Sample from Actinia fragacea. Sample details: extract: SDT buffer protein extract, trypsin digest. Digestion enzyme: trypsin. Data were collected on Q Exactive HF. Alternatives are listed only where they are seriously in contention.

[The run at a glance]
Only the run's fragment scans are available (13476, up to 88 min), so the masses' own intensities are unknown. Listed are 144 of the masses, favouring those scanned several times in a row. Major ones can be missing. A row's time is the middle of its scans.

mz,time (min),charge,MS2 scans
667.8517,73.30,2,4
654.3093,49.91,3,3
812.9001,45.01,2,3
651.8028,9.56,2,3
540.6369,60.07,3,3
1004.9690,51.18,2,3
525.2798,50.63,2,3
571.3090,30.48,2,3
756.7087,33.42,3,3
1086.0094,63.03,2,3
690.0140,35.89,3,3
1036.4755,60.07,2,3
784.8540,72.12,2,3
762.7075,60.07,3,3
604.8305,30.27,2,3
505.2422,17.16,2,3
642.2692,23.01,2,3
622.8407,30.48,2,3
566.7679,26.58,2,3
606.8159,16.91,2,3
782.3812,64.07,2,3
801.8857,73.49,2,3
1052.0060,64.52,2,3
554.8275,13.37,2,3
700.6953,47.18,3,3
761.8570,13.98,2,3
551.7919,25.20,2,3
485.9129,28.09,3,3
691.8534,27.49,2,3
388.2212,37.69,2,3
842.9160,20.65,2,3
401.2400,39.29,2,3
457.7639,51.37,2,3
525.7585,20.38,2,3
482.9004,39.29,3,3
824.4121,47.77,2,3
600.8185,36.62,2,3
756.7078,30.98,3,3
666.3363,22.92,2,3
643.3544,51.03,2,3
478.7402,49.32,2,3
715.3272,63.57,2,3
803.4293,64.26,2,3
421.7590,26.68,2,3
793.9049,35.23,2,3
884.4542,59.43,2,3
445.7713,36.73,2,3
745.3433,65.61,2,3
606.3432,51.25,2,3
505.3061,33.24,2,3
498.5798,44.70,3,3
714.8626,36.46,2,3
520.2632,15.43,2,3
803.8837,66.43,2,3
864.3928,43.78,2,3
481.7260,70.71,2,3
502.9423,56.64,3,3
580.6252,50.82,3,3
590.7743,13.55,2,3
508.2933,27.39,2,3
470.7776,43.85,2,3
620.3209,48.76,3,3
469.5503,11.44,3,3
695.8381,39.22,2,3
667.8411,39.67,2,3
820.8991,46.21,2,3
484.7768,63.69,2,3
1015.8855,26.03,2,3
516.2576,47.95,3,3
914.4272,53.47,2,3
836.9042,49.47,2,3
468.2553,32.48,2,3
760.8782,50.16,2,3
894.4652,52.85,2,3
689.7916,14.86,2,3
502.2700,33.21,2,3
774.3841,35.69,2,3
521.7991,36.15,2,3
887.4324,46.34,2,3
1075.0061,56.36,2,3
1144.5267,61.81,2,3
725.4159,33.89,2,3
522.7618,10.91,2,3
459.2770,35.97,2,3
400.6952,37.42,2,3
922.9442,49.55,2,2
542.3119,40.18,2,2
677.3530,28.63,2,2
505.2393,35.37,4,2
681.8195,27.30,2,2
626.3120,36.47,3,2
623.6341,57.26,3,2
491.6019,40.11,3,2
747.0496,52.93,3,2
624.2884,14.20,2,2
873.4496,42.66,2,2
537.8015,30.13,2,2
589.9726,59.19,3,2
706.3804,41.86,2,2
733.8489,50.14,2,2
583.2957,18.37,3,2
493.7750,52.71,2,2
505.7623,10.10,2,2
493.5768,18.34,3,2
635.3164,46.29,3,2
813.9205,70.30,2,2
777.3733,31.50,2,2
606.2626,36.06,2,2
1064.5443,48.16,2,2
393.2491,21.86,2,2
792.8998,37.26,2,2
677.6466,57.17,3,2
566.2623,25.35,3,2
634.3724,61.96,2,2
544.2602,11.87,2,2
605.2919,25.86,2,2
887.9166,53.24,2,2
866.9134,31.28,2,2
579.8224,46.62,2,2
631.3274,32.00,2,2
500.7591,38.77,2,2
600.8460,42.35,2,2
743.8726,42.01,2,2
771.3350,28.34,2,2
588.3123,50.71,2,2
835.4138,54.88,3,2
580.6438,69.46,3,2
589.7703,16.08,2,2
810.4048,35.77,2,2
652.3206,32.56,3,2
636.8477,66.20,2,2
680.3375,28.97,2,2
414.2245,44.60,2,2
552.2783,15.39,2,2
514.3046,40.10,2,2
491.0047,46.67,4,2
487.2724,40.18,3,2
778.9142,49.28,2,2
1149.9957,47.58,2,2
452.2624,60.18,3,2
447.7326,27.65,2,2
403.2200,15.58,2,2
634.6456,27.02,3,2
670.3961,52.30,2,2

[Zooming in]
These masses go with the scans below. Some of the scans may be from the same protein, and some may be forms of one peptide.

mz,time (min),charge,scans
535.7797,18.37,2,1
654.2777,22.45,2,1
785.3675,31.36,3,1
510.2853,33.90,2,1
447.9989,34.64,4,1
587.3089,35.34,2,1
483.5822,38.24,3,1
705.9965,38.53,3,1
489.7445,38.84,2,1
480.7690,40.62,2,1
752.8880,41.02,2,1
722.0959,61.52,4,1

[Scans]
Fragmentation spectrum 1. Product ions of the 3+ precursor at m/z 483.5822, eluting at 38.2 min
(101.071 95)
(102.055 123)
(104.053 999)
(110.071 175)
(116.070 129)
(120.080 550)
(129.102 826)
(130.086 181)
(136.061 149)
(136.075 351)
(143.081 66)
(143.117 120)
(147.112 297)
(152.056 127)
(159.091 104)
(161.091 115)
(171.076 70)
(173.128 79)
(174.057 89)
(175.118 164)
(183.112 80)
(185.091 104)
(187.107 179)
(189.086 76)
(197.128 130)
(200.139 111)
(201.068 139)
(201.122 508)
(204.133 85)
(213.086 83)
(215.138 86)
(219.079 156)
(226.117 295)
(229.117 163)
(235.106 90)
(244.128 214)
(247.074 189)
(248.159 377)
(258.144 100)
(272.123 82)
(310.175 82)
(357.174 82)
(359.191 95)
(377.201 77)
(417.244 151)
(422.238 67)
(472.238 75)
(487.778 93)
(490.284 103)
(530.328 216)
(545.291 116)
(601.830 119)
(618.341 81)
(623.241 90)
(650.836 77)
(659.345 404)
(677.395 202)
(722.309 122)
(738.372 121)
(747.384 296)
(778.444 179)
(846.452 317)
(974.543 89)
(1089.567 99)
Peaks accounted for: [(101.071, "imm. Q"), (102.055, "imm. E"), (104.053, "imm. M"), (116.070, "y2-NH3++"), (129.102, "y1-H2O"), (130.086, "y1-NH3"), (147.112, "y1"), (219.079, "a2"), (247.074, "b2"), (248.159, "y2"), (357.174, "internal VEQ"), (359.191, "y3-H2O"), (377.201, "y3"), (472.238, "internal DLDK"), (487.778, "y8++"), (490.284, "y4"), (545.291, "y9++"), (601.830, "y10++"), (618.341, "y5"), (650.836, "y11-NH3++"), (659.345, "y11++"), (747.384, "y6"), (846.452, "y7"), (974.543, "y8"), (1089.567, "y9")]
Ranked matches:
  MDLDKVEQLETK, probability 0.99
Protein: Intraflagellar transport protein 74 homolog (LOC116293061, A0A6P8HMR9, Actinia tenebrosa)

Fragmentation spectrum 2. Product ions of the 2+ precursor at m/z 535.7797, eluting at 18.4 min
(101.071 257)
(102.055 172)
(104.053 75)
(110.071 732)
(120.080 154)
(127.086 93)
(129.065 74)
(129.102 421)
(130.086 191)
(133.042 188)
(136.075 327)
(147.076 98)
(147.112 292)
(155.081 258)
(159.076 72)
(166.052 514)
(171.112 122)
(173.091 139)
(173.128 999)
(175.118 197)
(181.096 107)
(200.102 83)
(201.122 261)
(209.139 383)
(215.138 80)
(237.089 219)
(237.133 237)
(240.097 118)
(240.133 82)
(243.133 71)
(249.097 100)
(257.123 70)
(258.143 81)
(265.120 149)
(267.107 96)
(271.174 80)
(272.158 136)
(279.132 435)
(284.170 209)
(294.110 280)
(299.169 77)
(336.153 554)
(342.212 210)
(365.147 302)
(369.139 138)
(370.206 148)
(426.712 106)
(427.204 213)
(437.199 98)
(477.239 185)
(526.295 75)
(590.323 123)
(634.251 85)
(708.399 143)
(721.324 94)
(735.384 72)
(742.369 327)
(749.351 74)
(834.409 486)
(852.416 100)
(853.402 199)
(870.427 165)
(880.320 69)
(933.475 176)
Peaks accounted for: [(101.071, "imm. Q"), (102.055, "imm. E"), (110.071, "imm. H"), (129.102, "y1-H2O"), (130.086, "y1-NH3"), (147.112, "y1"), (173.128, "a2"), (201.122, "b2"), (284.170, "y2"), (426.712, "y7-H2O++"), (427.204, "y7-NH3++"), (526.295, "y4"), (742.369, "y6"), (852.416, "y7-H2O"), (853.402, "y7-NH3"), (870.427, "y7")]
Ranked matches:
  SLQSELEHK, probability 0.99
Protein: Intraflagellar transport protein 74 homolog (LOC116293061, A0A6P8HMR9, Actinia tenebrosa)

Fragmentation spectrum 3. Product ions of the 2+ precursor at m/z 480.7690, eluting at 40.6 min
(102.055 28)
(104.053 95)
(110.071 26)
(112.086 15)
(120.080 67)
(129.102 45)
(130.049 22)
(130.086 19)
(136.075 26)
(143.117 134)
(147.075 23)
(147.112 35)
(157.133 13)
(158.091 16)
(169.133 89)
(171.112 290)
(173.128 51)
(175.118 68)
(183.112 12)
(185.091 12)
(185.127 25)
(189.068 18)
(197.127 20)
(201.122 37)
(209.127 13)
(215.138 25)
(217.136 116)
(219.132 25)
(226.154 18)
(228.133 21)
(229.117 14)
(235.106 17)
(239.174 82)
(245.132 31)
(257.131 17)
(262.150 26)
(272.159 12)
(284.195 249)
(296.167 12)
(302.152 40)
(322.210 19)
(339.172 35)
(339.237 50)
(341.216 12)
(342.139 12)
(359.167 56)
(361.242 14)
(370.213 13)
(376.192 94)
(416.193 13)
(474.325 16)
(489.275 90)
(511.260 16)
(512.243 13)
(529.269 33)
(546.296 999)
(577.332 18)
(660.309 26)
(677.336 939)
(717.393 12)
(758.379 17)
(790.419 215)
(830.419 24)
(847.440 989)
Peaks accounted for: [(104.053, "imm. M"), (112.086, "imm. R-NH3"), (143.117, "a2"), (158.091, "y1-NH3"), (171.112, "b2"), (175.118, "y1"), (189.068, "internal MG"), (217.136, "internal LM-CO"), (228.133, "internal LN"), (245.132, "internal LM"), (262.150, "y2"), (284.195, "b3"), (302.152, "internal GLM"), (339.172, "y6++"), (359.167, "y3-NH3"), (376.192, "y3"), (416.193, "internal MGLN"), (489.275, "y4"), (529.269, "y5-NH3"), (546.296, "y5"), (660.309, "y6-NH3"), (677.336, "y6"), (790.419, "y7"), (830.419, "y8-NH3"), (847.440, "y8")]
Ranked matches:
  IGLMGLNSR, probability 0.99
Protein: Alanine--glyoxylate aminotransferase (LOC116300507, A0A6P8ICF4, Actinia tenebrosa)

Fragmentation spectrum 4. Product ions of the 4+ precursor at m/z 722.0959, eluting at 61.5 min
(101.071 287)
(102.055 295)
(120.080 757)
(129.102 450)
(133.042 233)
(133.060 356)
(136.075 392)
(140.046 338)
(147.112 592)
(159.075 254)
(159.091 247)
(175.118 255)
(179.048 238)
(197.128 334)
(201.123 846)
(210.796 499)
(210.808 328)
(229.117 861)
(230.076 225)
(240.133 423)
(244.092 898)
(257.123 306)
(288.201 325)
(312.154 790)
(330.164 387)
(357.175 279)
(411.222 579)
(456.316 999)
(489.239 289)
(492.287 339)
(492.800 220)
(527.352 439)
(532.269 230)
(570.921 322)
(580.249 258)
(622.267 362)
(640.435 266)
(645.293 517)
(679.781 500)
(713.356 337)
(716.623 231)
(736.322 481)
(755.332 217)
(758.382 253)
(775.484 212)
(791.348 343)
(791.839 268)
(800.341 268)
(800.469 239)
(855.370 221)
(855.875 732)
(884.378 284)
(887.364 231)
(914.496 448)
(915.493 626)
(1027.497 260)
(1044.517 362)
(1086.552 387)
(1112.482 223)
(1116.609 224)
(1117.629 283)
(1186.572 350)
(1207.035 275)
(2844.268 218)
Peaks accounted for: [(101.071, "imm. Q"), (102.055, "a1"), (175.118, "y1"), (240.133, "b2-H2O"), (312.154, "internal IES-H2O"), (330.164, "internal IES"), (357.175, "internal QLD"), (489.239, "y4"), (622.267, "y10++"), (679.781, "y11++"), (736.322, "y12++"), (755.332, "y6"), (791.348, "y13-H2O++"), (791.839, "y13-NH3++"), (800.341, "y13++"), (855.370, "y14-H2O++"), (855.875, "y14-NH3++"), (884.378, "y7"), (1027.497, "b9-NH3"), (1044.517, "b9"), (1112.482, "y9")]
Ranked matches:
  EKIESLNTEIQQLDMDLEEHQGER at M+1, probability 0.85
Protein: Intraflagellar transport protein 74 homolog (LOC116293061, A0A6P8HMR9, Actinia tenebrosa)

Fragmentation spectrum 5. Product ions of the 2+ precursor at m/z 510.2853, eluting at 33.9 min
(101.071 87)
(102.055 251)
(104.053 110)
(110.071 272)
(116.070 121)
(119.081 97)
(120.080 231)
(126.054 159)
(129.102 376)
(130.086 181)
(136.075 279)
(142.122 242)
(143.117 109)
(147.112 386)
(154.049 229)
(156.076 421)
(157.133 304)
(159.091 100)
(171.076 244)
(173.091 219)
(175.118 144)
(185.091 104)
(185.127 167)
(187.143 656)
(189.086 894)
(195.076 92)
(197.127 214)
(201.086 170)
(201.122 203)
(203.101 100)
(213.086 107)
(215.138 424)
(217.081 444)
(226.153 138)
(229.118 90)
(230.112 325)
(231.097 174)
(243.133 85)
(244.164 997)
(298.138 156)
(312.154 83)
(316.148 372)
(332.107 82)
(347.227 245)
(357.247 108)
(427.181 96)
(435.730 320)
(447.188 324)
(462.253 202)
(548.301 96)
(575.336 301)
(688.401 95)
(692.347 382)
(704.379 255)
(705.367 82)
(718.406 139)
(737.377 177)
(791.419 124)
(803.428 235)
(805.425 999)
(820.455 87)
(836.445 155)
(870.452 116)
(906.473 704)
Peaks accounted for: [(102.055, "imm. E"), (129.102, "y1-H2O"), (130.086, "y1-NH3"), (147.112, "y1"), (187.143, "a2"), (197.127, "b2-H2O"), (215.138, "b2"), (298.138, "internal LDS-H2O"), (316.148, "internal LDS"), (347.227, "y3"), (462.253, "y4"), (575.336, "y5"), (704.379, "y6"), (805.425, "y7"), (906.473, "y8")]
Ranked matches:
  ITTELDSLK, probability 0.99
Protein: Intraflagellar transport protein 74 homolog (LOC116293061, A0A6P8HMR9, Actinia tenebrosa)

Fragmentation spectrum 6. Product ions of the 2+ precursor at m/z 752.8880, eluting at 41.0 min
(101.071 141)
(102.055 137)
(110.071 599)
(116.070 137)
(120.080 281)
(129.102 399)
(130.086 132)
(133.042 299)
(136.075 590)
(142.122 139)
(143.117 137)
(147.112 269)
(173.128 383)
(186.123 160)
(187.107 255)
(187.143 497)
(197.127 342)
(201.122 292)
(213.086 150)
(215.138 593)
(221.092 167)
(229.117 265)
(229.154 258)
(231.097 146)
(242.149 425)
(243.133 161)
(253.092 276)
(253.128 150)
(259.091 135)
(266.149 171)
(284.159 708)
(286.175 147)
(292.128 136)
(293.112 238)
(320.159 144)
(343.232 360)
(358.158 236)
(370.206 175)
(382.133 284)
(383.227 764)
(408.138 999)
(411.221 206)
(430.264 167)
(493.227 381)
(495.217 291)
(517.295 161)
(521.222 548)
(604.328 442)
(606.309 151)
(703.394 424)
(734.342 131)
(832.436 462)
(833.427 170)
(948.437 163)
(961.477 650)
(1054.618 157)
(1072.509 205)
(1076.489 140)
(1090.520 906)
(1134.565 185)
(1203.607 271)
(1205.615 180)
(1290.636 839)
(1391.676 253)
Peaks accounted for: [(102.055, "imm. E"), (129.102, "y1-H2O"), (130.086, "y1-NH3"), (147.112, "y1"), (173.128, "internal SL-CO"), (187.107, "internal VS"), (187.143, "a2"), (197.127, "b2-H2O"), (201.122, "internal SL"), (215.138, "b2"), (229.117, "internal EV"), (229.154, "y2-NH3"), (231.097, "internal EE-CO"), (243.133, "internal LE"), (259.091, "internal EE"), (284.159, "b3-H2O"), (343.232, "y3"), (358.158, "internal EEV"), (430.264, "y4"), (517.295, "y5"), (604.328, "y6"), (703.394, "y7"), (832.436, "y8"), (961.477, "y9"), (1072.509, "y10-H2O"), (1090.520, "y10"), (1203.607, "y11"), (1290.636, "y12"), (1391.676, "y13")]
Ranked matches:
  ITSLEEEVSSSPVK, probability 0.99
Protein: Intraflagellar transport protein 74 homolog (LOC116293061, A0A6P8HMR9, Actinia tenebrosa)

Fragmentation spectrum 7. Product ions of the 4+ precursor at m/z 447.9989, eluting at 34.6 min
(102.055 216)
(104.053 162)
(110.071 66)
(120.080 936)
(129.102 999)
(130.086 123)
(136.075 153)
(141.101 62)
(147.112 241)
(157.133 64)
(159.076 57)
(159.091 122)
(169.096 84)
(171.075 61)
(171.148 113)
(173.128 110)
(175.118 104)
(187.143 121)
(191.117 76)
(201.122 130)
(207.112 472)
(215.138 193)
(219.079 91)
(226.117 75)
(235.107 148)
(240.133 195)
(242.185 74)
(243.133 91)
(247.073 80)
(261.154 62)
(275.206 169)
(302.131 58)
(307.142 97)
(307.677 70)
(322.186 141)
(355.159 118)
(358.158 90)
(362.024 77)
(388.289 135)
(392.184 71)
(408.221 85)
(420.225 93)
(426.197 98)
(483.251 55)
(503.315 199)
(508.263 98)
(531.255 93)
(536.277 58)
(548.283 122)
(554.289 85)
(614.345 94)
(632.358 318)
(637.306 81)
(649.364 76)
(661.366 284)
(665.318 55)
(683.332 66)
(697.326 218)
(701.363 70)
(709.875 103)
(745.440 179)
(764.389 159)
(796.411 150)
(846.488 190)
Peaks accounted for: [(102.055, "imm. E"), (120.080, "imm. F"), (129.102, "y1-H2O"), (130.086, "y1-NH3"), (147.112, "y1"), (215.138, "a2"), (226.117, "internal PAG"), (243.133, "b2"), (261.154, "b5-H2O++"), (275.206, "y2"), (307.677, "y5-H2O++"), (355.159, "internal PAGE"), (358.158, "internal LED"), (388.289, "y3"), (426.197, "internal PAGEA"), (503.315, "y4"), (614.345, "y5-H2O"), (632.358, "y5"), (701.363, "y13-NH3++"), (709.875, "y13++"), (745.440, "y6"), (796.411, "b8"), (846.488, "y7")]
Ranked matches:
  IEKPAGEAFTLEDIKK, probability 0.99
Protein: Alanine--glyoxylate aminotransferase (LOC116300507, A0A6P8ICF4, Actinia tenebrosa)

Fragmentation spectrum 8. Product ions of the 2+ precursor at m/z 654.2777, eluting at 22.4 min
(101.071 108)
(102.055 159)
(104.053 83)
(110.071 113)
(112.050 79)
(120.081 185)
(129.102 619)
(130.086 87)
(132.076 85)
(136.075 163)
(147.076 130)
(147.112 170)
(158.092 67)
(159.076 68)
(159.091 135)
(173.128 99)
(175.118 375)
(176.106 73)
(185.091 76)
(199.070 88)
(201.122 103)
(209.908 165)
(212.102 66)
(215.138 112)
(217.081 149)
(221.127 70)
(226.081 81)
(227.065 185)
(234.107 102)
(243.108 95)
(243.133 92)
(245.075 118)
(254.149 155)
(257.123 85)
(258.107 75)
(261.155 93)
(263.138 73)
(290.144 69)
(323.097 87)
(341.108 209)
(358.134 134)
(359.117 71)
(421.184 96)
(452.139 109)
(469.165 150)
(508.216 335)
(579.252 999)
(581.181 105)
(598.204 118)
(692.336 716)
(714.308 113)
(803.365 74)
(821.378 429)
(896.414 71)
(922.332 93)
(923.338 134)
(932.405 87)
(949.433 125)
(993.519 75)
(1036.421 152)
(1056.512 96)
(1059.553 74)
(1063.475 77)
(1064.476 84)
Peaks accounted for: [(101.071, "imm. Q"), (102.055, "a1"), (104.053, "imm. M"), (158.092, "y1-NH3"), (159.076, "internal AS"), (175.118, "y1"), (215.138, "internal EI-CO"), (217.081, "a2"), (227.065, "b2-H2O"), (243.108, "internal NQ"), (243.133, "internal EI"), (245.075, "b2"), (258.107, "internal QE"), (290.144, "y2"), (341.108, "b3-H2O"), (358.134, "internal DNQ"), (359.117, "b3"), (421.184, "y3"), (469.165, "b4-H2O"), (508.216, "y4"), (579.252, "y5"), (598.204, "b5-H2O"), (692.336, "y6"), (803.365, "y7-H2O"), (821.378, "y7"), (932.405, "y8-NH3"), (949.433, "y8"), (1063.475, "y9"), (1064.476, "y9 isotope")]
Ranked matches:
  EDNQEIASMDR, probability 0.99
Protein: Intraflagellar transport protein 74 homolog (LOC116293061, A0A6P8HMR9, Actinia tenebrosa)

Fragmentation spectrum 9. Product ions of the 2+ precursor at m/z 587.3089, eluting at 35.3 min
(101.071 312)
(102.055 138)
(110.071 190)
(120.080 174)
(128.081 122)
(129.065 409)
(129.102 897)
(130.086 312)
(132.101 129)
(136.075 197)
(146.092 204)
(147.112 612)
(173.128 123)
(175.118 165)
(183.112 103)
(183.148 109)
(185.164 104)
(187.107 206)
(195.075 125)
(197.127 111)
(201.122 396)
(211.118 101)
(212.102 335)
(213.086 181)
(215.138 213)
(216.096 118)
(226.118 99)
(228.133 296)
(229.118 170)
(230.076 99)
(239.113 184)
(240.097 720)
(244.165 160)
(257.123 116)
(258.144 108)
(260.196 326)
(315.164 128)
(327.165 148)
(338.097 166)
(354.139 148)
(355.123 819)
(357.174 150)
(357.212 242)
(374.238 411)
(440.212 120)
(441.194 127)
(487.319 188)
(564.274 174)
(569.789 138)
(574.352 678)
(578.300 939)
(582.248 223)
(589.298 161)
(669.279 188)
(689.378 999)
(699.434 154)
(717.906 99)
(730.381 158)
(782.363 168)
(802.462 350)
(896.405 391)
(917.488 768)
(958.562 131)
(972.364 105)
Peaks accounted for: [(101.071, "a1"), (129.102, "y1-H2O"), (130.086, "y1-NH3"), (147.112, "y1"), (173.128, "internal SL-CO"), (183.112, "internal SL-H2O"), (201.122, "internal SL"), (228.133, "internal LN"), (229.118, "internal DL"), (239.113, "b2-H2O"), (240.097, "b2-NH3"), (257.123, "b2"), (260.196, "y2"), (315.164, "internal SLN"), (354.139, "b3-H2O"), (355.123, "b3-NH3"), (357.174, "internal QDL"), (357.212, "y3-NH3"), (374.238, "y3"), (487.319, "y4"), (574.352, "y5"), (578.300, "precursor-H2O++"), (582.248, "b5-H2O"), (669.279, "b6-H2O"), (689.378, "y6"), (782.363, "b7-H2O"), (802.462, "y7"), (896.405, "b8-H2O"), (917.488, "y8")]
Ranked matches:
  QQDLDSLNLK, probability 0.99
Protein: Intraflagellar transport protein 74 homolog (LOC116293061, A0A6P8HMR9, Actinia tenebrosa)

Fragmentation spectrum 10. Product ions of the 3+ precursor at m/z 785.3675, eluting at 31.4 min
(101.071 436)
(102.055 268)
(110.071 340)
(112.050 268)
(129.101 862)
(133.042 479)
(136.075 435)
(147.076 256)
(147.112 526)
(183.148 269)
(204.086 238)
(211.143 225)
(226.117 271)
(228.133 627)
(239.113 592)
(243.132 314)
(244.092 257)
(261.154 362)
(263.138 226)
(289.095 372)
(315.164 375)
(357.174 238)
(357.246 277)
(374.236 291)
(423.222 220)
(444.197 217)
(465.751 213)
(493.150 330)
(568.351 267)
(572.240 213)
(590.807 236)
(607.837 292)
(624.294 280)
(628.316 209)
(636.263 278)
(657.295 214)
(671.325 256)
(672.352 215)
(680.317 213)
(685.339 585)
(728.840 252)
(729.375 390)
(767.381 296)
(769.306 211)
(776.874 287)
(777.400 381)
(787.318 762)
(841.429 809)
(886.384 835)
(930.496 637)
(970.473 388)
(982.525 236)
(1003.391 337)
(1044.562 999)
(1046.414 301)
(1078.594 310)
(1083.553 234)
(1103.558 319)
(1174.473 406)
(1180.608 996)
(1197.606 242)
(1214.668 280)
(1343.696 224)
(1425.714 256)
Peaks accounted for: [(101.071, "imm. Q"), (102.055, "imm. E"), (110.071, "imm. H"), (129.101, "y1-H2O"), (133.042, "imm. C(cam)"), (147.112, "y1"), (228.133, "internal VGA"), (239.113, "b2"), (444.197, "y3"), (590.807, "y11++"), (628.316, "y5"), (636.263, "b12++"), (685.339, "y6"), (767.381, "y7-NH3"), (769.306, "b8-H2O"), (787.318, "b8"), (841.429, "y8"), (886.384, "b9"), (970.473, "y9"), (1046.414, "b10"), (1083.553, "y10"), (1174.473, "b11"), (1180.608, "y11")]
Ranked matches:
  THSESSTGVC[Carbamidomethyl]QPLEGVGALC[Carbamidomethyl]HK, probability 0.99
Protein: Alanine--glyoxylate aminotransferase (LOC116300507, A0A6P8ICF4, Actinia tenebrosa)

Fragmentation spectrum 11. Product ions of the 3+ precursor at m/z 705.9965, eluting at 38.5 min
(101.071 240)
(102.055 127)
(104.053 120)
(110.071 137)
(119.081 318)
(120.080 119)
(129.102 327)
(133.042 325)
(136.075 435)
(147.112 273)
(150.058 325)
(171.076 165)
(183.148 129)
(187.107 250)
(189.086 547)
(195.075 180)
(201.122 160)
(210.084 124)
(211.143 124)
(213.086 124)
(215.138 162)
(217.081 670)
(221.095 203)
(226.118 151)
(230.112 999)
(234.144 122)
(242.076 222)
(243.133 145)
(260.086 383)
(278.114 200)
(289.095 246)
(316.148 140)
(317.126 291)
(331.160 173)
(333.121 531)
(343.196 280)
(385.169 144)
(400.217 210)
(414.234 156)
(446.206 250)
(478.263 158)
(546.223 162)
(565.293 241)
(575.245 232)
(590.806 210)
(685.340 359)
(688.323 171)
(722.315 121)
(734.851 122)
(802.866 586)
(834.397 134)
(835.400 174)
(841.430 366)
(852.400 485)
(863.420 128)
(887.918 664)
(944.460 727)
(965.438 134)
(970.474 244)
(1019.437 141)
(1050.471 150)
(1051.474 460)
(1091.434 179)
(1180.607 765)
Relative to scan 10, the neutral mass is about 238.11 Da lighter. The peaks in common include scan 10's y1, y6, y8, y9, y11 and y11++.
Peaks accounted for: [(101.071, "imm. Q"), (102.055, "imm. E"), (110.071, "imm. H"), (129.102, "y1-H2O"), (133.042, "imm. C(cam)"), (147.112, "y1"), (189.086, "a2"), (217.081, "b2"), (317.126, "internal GVC[Carbamidomethyl]"), (590.806, "y11++"), (685.340, "y6"), (734.851, "y13++"), (841.430, "y8"), (863.420, "y16++"), (970.474, "y9"), (1180.607, "y11")]
Ranked matches:
  SESSTGVC[Carbamidomethyl]QPLEGVGALC[Carbamidomethyl]HK, probability 0.90
Protein: Alanine--glyoxylate aminotransferase (LOC116300507, A0A6P8ICF4, Actinia tenebrosa)

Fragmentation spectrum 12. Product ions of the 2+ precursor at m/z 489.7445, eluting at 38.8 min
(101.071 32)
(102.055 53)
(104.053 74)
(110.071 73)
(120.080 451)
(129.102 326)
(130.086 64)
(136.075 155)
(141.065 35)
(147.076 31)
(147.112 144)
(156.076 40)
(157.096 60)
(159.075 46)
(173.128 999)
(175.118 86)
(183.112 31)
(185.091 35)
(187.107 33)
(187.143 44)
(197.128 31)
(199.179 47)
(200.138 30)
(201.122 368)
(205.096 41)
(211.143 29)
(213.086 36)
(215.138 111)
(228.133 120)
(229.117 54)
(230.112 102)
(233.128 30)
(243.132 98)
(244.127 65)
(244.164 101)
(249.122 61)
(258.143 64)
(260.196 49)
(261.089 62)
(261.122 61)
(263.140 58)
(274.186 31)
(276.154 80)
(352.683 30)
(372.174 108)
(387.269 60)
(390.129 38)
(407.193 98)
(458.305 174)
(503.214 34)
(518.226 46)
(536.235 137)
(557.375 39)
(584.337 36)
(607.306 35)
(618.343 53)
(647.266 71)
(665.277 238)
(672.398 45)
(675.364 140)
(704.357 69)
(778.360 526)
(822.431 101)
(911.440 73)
Peaks accounted for: [(102.055, "imm. E"), (104.053, "imm. M"), (129.102, "y1-H2O"), (130.086, "y1-NH3"), (147.112, "y1"), (173.128, "a2"), (183.112, "b2-H2O"), (201.122, "b2"), (215.138, "internal LE-CO"), (243.132, "internal LE"), (258.143, "y2-H2O"), (261.089, "internal EM"), (276.154, "y2"), (372.174, "internal LEE"), (390.129, "internal EEM"), (407.193, "y3"), (503.214, "internal LEEM"), (518.226, "y4-H2O"), (536.235, "y4"), (647.266, "y5-H2O"), (665.277, "y5"), (778.360, "y6")]
Ranked matches:
  SLLEEMEK, probability 0.99
Protein: Intraflagellar transport protein 74 homolog (LOC116293061, A0A6P8HMR9, Actinia tenebrosa)

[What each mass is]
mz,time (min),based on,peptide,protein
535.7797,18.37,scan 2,SLQSELEHK,Intraflagellar transport protein 74 homolog (A0A6P8HMR9)
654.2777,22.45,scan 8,EDNQEIASMDR,Intraflagellar transport protein 74 homolog (A0A6P8HMR9)
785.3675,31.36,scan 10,THSESSTGVC[Carbamidomethyl]QPLEGVGALC[Carbamidomethyl]HK,Alanine--glyoxylate aminotransferase (A0A6P8ICF4)
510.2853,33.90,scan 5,ITTELDSLK,Intraflagellar transport protein 74 homolog (A0A6P8HMR9)
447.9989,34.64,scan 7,IEKPAGEAFTLEDIKK,Alanine--glyoxylate aminotransferase (A0A6P8ICF4)
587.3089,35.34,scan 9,QQDLDSLNLK,Intraflagellar transport protein 74 homolog (A0A6P8HMR9)
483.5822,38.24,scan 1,MDLDKVEQLETK,Intraflagellar transport protein 74 homolog (A0A6P8HMR9)
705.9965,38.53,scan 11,SESSTGVC[Carbamidomethyl]QPLEGVGALC[Carbamidomethyl]HK,Alanine--glyoxylate aminotransferase (A0A6P8ICF4)
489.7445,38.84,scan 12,SLLEEMEK,Intraflagellar transport protein 74 homolog (A0A6P8HMR9)
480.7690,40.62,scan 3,IGLMGLNSR,Alanine--glyoxylate aminotransferase (A0A6P8ICF4)
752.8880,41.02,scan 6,ITSLEEEVSSSPVK,Intraflagellar transport protein 74 homolog (A0A6P8HMR9)
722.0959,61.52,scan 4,EKIESLNTEIQQLDMDLEEHQGER at M+1,Intraflagellar transport protein 74 homolog (A0A6P8HMR9)

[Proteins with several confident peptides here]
- Scans 1, 2, 4, 5, 6, 8, 9 and 12: 8 peptides of Intraflagellar transport protein 74 homolog (LOC116293061, A0A6P8HMR9, Actinia tenebrosa). These scans cover residues 216-248, 267-274, 293-303, 310-333 and 428-448 of its 574 residues.
- Scans 3, 7, 10 and 11: 4 peptides of Alanine--glyoxylate aminotransferase (LOC116300507, A0A6P8ICF4, Actinia tenebrosa). These scans cover residues 130-145, 158-179 and 366-374 of its 396 residues.